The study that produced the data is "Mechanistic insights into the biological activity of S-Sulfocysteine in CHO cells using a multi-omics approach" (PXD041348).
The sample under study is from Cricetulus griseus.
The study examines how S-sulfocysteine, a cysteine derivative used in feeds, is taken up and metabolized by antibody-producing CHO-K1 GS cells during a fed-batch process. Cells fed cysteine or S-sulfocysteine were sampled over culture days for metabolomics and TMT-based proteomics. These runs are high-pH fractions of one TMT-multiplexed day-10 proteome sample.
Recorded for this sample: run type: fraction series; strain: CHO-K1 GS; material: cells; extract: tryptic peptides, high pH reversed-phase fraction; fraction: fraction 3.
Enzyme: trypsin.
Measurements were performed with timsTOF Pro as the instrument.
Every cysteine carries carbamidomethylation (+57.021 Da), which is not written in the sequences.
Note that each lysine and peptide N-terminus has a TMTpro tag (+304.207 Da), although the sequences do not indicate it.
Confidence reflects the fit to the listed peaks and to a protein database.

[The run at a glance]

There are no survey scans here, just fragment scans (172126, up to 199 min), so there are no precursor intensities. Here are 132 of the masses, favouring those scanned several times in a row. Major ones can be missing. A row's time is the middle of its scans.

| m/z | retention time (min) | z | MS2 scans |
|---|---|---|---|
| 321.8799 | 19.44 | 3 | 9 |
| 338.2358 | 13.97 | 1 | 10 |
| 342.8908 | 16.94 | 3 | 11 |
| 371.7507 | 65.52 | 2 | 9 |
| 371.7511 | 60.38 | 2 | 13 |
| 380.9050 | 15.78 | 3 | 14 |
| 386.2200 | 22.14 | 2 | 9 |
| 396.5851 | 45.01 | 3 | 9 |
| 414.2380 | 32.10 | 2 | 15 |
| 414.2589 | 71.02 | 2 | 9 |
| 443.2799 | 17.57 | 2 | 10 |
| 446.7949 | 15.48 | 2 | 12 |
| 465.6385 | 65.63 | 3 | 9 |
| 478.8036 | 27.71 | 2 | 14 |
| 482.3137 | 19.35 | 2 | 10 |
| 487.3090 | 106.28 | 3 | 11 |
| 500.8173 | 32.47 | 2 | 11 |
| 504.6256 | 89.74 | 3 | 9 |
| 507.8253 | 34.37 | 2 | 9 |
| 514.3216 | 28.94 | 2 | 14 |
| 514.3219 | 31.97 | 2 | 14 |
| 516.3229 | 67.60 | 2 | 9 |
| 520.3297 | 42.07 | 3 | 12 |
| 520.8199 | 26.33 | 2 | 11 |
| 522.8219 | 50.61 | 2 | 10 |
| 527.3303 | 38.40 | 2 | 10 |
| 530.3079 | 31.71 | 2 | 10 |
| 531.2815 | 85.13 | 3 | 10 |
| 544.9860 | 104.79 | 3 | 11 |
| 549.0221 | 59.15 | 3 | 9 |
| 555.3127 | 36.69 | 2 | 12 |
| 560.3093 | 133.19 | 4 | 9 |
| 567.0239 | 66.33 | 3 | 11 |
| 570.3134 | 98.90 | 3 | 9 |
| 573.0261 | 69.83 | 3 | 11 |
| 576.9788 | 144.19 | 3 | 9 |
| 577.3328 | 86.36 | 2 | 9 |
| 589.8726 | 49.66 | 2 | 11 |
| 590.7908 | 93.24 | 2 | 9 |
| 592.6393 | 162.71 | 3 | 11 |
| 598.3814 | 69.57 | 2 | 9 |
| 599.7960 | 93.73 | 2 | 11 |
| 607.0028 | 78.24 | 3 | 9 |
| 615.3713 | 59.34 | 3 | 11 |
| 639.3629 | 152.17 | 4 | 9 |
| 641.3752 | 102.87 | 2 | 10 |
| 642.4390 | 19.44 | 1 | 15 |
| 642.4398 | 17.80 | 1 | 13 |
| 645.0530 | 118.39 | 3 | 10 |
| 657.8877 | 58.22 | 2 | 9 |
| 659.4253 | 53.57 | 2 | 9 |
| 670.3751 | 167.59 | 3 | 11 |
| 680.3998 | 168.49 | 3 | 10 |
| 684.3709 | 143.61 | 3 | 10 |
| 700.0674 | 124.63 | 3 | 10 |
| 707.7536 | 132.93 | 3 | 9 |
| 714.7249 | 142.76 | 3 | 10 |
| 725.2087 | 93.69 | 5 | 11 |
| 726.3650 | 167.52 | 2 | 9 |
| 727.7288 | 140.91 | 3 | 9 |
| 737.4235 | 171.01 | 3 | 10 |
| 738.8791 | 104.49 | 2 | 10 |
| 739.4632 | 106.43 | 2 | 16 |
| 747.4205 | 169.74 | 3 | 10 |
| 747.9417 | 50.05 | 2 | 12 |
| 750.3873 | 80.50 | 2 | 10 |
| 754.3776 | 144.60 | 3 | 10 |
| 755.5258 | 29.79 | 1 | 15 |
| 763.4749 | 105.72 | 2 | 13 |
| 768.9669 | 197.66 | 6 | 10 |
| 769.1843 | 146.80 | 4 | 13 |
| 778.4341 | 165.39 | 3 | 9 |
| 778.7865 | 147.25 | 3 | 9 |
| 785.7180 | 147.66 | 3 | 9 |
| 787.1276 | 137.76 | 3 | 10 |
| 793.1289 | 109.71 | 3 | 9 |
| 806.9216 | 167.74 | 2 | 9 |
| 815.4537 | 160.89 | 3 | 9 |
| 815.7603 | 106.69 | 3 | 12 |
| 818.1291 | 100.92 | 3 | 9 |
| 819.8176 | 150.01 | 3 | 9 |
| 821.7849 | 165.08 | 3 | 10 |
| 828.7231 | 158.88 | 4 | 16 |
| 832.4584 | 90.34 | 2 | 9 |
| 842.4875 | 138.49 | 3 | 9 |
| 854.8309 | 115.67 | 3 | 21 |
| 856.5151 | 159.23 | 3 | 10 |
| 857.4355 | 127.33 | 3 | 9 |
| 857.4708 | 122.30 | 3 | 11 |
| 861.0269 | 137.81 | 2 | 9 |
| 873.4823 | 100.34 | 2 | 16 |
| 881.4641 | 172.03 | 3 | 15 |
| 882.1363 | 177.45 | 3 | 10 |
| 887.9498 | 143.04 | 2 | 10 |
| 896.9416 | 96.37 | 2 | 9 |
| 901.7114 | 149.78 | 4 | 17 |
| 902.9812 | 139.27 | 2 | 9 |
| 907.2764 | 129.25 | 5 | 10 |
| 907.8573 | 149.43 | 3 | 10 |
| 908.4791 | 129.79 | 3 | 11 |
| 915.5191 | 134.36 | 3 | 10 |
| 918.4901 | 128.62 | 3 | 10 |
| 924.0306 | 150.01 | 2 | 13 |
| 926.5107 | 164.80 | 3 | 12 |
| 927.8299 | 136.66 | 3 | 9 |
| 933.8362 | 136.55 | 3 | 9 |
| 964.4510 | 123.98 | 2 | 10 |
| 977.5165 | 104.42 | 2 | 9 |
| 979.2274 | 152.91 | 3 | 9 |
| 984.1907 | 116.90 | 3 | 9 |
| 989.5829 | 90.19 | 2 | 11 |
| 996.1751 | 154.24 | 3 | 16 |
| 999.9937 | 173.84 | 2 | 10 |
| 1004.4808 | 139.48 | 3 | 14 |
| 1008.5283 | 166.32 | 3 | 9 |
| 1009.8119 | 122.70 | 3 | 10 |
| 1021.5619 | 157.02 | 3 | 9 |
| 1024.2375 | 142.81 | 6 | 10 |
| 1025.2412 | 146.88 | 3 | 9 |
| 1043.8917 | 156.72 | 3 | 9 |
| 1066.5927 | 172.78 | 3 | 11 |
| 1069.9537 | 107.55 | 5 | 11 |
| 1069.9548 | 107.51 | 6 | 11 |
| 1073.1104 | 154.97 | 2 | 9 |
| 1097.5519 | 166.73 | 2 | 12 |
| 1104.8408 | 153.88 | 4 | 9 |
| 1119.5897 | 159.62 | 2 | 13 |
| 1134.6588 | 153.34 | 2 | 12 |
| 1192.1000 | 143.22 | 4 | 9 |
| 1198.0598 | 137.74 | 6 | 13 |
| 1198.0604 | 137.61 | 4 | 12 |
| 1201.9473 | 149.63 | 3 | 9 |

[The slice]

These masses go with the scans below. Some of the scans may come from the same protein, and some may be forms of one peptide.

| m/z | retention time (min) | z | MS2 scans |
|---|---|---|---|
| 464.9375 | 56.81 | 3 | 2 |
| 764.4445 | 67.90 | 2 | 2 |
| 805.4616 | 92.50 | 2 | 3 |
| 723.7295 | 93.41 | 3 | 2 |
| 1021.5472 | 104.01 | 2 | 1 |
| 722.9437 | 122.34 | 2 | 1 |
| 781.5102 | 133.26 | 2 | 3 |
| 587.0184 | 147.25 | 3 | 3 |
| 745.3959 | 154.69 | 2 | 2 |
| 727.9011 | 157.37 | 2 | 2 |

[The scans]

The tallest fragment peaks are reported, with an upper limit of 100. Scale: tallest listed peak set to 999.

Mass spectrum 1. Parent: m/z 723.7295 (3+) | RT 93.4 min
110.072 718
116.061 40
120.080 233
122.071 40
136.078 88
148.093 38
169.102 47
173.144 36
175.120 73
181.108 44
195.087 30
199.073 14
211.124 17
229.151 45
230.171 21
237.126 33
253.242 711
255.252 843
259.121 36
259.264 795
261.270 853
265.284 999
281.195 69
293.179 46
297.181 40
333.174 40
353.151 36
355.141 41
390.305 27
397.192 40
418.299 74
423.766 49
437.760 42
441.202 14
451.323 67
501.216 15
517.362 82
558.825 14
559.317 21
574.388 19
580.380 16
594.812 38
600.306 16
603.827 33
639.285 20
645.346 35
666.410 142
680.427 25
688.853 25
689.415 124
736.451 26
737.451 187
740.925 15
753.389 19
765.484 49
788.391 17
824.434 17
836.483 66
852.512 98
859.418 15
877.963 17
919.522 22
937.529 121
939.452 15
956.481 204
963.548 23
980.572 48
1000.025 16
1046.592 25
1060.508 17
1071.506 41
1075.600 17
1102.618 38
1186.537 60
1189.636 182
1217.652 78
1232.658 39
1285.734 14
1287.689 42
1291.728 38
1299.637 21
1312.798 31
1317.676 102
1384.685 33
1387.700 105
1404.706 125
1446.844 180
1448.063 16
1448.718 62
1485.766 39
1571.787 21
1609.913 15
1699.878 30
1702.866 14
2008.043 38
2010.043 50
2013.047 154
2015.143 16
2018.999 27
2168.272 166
Fragment matches: 451.32 y1+ +K, 666.41 y3+ +SQ, 765.48 y4+ +V, 852.51 y5+ +S, 980.57 y6+ +Q, 1232.66 y8+ +HD, 418.30 b1+ +L, 517.36 b2+ +V, 574.39 b3+ +G, 689.42 b4+ +D, 836.48 b5+ +F, 937.53 b6+ +T, 1317.68 b9+ +HDQ, 1404.71 b10+ +S, 963.55 y6-NH3+, 919.52 b6-H2O+, 1485.77 b11-H2O+, 390.31 a1+, 110.07 imm H, 120.08 imm F
Top hit: LVGDFTHDQSVSQK 0.99
From: Nucleoporin 205 (Nup205, A0A8C2QIQ7)

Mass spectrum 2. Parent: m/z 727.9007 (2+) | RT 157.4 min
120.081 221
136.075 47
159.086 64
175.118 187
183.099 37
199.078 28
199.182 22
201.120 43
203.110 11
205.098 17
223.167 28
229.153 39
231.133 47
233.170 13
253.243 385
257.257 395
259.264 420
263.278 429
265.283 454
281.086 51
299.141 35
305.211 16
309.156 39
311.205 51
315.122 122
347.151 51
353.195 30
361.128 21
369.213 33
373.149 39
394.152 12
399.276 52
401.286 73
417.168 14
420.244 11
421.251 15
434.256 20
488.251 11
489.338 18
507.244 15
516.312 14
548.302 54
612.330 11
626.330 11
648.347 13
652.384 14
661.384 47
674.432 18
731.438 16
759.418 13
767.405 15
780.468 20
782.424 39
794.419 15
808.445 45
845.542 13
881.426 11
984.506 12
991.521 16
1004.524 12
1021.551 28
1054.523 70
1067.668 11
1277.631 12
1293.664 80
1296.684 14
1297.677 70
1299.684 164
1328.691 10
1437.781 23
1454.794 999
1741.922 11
Fragment matches: 175.12 y1+ +R, 401.29 y3+ +LL, 516.31 y4+ +D, 794.42 y6+ +FM, 1021.55 y8+ +NL, 434.26 b1+ +E, 548.30 b2+ +N, 661.38 b3+ +L, 808.45 b4+ +F, 1054.52 b6+ +MD, 1004.52 y8-NH3+, 1454.79 p+, 120.08 imm F, 305.21 intact tag
Top hit: ENLFMDLLR 0.90
From: Nucleoporin 205 (Nup205, A0A8C2QIQ7)

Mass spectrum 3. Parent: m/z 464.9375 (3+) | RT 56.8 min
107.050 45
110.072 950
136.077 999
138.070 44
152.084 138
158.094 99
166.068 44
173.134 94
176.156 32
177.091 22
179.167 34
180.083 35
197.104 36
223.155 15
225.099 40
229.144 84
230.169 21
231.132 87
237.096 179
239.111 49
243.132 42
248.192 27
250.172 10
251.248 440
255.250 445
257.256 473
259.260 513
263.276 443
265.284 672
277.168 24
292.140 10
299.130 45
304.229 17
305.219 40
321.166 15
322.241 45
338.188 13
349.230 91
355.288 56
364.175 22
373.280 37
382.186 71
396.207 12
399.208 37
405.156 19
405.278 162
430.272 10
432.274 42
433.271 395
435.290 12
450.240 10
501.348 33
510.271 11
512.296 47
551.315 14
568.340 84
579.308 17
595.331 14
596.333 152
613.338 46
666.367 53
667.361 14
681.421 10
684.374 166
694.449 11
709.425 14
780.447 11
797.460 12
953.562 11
Fragment matches: 399.21 y3+ +HSR, 512.30 y4+ +I, 613.34 y5+ +T, 684.37 y6+ +A, 797.46 y7+ +I, 433.27 b1+ +Q, 596.33 b2+ +Y, 780.45 b4+ +IA, 158.09 y1-NH3+, 382.19 y3-NH3+, 595.33 y5-H2O+, 666.37 y6-H2O+, 579.31 b2-NH3+, 405.28 a1+, 568.34 a2+, 681.42 a3+, 197.10 internal HS-CO, 225.10 internal HS, 110.07 imm H, 136.08 imm Y
Top hit: QYIATIHSR 0.99
From: Nucleoporin 205 (Nup205, A0A8C2QIQ7)

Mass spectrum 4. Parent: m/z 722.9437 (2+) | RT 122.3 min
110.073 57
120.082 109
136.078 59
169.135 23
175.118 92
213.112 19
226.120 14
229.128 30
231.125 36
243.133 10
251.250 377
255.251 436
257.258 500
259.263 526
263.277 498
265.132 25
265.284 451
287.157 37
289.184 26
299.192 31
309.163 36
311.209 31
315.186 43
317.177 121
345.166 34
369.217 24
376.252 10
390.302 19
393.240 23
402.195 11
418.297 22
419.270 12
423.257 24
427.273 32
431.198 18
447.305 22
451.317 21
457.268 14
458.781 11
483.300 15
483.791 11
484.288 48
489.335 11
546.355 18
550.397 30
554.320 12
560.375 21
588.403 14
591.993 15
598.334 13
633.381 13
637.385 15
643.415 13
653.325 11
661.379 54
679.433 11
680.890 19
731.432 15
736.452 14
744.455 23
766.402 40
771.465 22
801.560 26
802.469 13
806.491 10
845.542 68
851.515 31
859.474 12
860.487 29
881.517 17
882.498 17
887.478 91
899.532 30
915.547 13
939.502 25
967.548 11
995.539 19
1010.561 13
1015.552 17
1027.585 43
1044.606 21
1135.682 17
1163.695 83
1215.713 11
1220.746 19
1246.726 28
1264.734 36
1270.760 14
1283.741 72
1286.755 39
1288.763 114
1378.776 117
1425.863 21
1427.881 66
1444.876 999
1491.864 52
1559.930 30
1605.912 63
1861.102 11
Fragment matches: 175.12 y1+ +R, 643.42 y5+, 771.47 y7+ +GA, 899.53 y8+ +Q, 1027.59 y9+ +Q, 418.30 b1+ +L, 546.36 b2+ +Q, 731.43 b4+ +QG, 802.47 b5+ +A, 915.55 b6+ +L, 1044.61 b7+ +E, 1270.76 b9+ +LL, 881.52 y8-H2O+, 882.50 y8-NH3+, 1010.56 y9-NH3+, 390.30 a1+, 1444.88 p+
Top hit: LQQGALELLR 0.90
From: Nucleoporin 205 (Nup205, A0A8C2QIQ7)

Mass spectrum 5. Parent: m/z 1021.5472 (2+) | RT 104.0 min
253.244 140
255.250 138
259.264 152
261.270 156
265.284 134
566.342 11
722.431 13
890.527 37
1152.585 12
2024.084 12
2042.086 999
Fragment matches: 566.34 y2+ +DK, 722.43 y4+ +GV, 890.53 y6+ +PA, 1152.59 b7+, 2042.09 p+
Top hit: ELCQSVMPAGVDK 0.90
From: Nucleoporin 205 (Nup205, A0A8C2QIQ7)

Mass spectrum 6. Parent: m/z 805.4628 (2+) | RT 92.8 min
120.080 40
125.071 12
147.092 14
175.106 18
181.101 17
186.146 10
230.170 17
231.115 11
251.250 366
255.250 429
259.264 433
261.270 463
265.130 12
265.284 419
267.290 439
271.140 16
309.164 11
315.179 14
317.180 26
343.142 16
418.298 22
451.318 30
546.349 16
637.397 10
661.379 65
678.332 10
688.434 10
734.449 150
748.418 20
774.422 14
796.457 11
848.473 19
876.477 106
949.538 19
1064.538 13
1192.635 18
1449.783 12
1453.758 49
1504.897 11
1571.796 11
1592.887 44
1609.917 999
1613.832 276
Fragment matches: 451.32 y1+ +K, 637.40 y2+ +W, 734.45 y3+ +P, 949.54 y5+ +SQ, 1192.64 y7+ +QD, 418.30 b1+ +L, 546.35 b2+ +Q, 661.38 b3+ +D, 748.42 b4+ +S, 876.48 b5+ +Q, 848.47 a5+, 796.46 p-H2O++, 1609.92 p+
Top hit: LQDSQPWK 0.90
From: Nucleoporin 205 (Nup205, A0A8C2QIQ7)

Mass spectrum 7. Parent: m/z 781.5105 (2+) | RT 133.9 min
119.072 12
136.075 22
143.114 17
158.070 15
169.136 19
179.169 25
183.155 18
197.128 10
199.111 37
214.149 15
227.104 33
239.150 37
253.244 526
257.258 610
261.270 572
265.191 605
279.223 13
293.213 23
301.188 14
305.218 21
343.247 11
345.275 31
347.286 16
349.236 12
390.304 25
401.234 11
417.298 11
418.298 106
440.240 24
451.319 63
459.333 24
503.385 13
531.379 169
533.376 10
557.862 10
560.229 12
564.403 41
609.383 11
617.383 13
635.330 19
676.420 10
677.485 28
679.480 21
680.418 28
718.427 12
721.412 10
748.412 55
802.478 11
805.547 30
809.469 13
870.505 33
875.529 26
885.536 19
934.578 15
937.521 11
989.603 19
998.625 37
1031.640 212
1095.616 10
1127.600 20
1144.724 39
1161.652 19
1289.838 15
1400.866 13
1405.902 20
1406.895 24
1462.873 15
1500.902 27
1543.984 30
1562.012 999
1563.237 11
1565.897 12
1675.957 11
Fragment matches: 451.32 y1+ +K, 564.40 y2+ +I, 677.49 y3+ +L, 805.55 y4+ +Q, 1031.64 y6+ +PE, 1144.72 y7+ +L, 418.30 b1+ +L, 531.38 b2+ +L, 885.54 b5+ +PEQ, 998.63 b6+ +L, 390.30 a1+, 503.39 a2+, 1562.01 p+
Top hit: LLPEQLIK 0.99
From: Nucleoporin 205 (Nup205, A0A8C2QIQ7)

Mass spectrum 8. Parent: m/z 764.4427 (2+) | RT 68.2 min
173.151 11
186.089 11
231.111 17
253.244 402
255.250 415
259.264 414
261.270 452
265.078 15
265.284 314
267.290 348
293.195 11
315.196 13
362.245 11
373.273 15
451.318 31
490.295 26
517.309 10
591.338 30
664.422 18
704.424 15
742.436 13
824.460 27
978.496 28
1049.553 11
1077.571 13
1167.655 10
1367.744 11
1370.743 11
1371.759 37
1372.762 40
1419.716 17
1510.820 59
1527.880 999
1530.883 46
Fragment matches: 451.32 y1+ +K, 664.42 y3+ +NV, 824.46 y4+ +C, 490.30 b2+ +GQ, 591.34 b3+ +T, 704.42 b4+ +I, 978.50 b6+ +CN, 1077.57 b7+ +V, 1527.88 p+
Top hit: GQTICNVK 0.90
From: Nucleoporin 205 (Nup205, A0A8C2QIQ7)

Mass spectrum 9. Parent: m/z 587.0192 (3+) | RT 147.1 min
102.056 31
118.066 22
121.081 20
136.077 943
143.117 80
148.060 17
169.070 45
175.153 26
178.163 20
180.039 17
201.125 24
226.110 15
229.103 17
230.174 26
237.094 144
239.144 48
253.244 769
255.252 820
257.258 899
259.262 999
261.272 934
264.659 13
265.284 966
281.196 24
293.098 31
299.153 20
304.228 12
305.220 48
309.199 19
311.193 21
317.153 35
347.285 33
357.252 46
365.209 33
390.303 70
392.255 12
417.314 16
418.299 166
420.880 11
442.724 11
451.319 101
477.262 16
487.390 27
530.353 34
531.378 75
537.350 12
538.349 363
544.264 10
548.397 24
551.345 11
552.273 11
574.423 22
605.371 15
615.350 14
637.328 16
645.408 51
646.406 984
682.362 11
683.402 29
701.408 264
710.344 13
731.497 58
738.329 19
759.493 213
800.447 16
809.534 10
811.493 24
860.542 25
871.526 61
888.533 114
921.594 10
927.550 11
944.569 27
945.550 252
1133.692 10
Fragment matches: 451.32 y1+ +K, 538.35 y2+ +S, 701.41 y3+ +Y, 871.53 y5+ +GL, 418.30 b1+ +L, 531.38 b2+ +L, 646.41 b3+ +D, 759.49 b4+ +I, 888.53 b5+ +E, 945.55 b6+ +G, 683.40 y3-H2O+, 927.55 b6-H2O+, 390.30 a1+, 731.50 a4+, 860.54 a5+, 102.06 imm E, 136.08 imm Y
Top hit: LLDIEGLYSK 0.99
From: Nucleoporin 205 (Nup205, A0A8C2QIQ7)

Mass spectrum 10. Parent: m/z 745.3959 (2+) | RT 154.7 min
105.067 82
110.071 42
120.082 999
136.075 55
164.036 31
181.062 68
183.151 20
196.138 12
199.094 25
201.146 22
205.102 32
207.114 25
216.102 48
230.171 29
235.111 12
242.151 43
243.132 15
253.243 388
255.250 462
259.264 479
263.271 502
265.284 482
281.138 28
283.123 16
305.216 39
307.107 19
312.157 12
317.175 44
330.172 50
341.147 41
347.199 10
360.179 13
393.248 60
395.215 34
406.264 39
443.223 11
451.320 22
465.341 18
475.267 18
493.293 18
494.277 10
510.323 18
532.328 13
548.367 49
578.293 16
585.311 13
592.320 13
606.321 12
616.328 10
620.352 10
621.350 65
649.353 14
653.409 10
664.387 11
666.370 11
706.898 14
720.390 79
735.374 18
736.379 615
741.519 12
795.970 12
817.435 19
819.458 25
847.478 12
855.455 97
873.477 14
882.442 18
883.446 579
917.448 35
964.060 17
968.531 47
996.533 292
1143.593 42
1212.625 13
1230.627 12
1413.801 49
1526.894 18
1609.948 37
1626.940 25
Fragment matches: 406.26 b1+ +T, 493.29 b2+ +S, 621.35 b3+ +Q, 736.38 b4+ +D, 883.45 b5+ +F, 996.53 b6+ +L, 1143.59 b7+ +F, 1230.63 b8+ +S, 242.15 y2-H2O+, 243.13 y2-NH3+, 1212.63 b8-H2O+, 855.46 a5+, 968.53 a6+, 120.08 imm F, 305.22 intact tag
Top hit: TSQDFLFSQL 0.99
From: Nucleoporin 205 (Nup205, A0A8C2QIQ7)

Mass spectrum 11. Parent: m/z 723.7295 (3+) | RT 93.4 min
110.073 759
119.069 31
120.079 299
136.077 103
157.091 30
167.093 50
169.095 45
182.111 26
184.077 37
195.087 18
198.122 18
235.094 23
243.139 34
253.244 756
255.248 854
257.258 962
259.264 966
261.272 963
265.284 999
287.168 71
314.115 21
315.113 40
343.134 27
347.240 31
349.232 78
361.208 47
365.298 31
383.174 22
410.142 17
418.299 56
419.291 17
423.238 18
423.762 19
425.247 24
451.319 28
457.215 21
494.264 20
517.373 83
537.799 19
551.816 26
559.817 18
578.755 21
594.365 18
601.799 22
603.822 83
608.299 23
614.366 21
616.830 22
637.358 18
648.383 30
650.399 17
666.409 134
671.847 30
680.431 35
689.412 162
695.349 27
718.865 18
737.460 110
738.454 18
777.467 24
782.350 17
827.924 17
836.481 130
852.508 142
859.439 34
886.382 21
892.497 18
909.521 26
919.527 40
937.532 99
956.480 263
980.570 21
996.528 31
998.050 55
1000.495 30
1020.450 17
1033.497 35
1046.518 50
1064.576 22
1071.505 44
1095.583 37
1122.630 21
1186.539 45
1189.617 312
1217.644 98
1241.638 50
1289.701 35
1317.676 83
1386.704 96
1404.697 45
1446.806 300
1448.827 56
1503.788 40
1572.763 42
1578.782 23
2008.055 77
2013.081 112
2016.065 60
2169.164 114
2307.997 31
The same precursor as scan 1 and at about the same time. Shared peaks include that scan's b5+, b6+, b9+, b10+, y1+, y3+, y5+ and y6+.
Fragment matches: 451.32 y1+ +K, 666.41 y3+ +SQ, 852.51 y5+ +SV, 980.57 y6+ +Q, 1095.58 y7+ +D, 616.83 y8++ +H, 418.30 b1+ +L, 517.37 b2+ +V, 689.41 b4+ +GD, 836.48 b5+ +F, 937.53 b6+ +T, 537.80 b7++ +H, 1189.62 b8+ +D, 1317.68 b9+ +Q, 1404.70 b10+ +S, 1503.79 b11+ +V, 1578.78 y11-NH3+, 919.53 b6-H2O+, 1386.70 b10-H2O+, 2169.16 p+, 110.07 imm H, 120.08 imm F
Top hit: LVGDFTHDQSVSQK 0.99
From: Nucleoporin 205 (Nup205, A0A8C2QIQ7)

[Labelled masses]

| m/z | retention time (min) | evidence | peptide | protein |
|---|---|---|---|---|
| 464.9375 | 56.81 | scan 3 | QYIATIHSR | Nup205 |
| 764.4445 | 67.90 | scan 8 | GQTICNVK | Nup205 |
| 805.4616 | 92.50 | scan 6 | LQDSQPWK | Nup205 |
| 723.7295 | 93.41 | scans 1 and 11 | LVGDFTHDQSVSQK | Nup205 |
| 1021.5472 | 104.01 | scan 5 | ELCQSVMPAGVDK | Nup205 |
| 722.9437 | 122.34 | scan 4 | LQQGALELLR | Nup205 |
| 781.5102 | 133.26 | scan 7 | LLPEQLIK | Nup205 |
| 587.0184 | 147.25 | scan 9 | LLDIEGLYSK | Nup205 |
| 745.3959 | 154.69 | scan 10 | TSQDFLFSQL | Nup205 |
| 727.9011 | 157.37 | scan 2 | ENLFMDLLR | Nup205 |

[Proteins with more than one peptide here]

- Scans 1, 2, 3, 4, 5, 6, 7, 8, 9, 10 and 11: 10 peptides of Nucleoporin 205 (Nup205, A0A8C2QIQ7). These scans cover residues 132-139, 352-368, 907-915, 980-993, 1133-1142, 1270-1277, 1613-1622, 1900-1912 and 2021-2030 of its 2054 residues.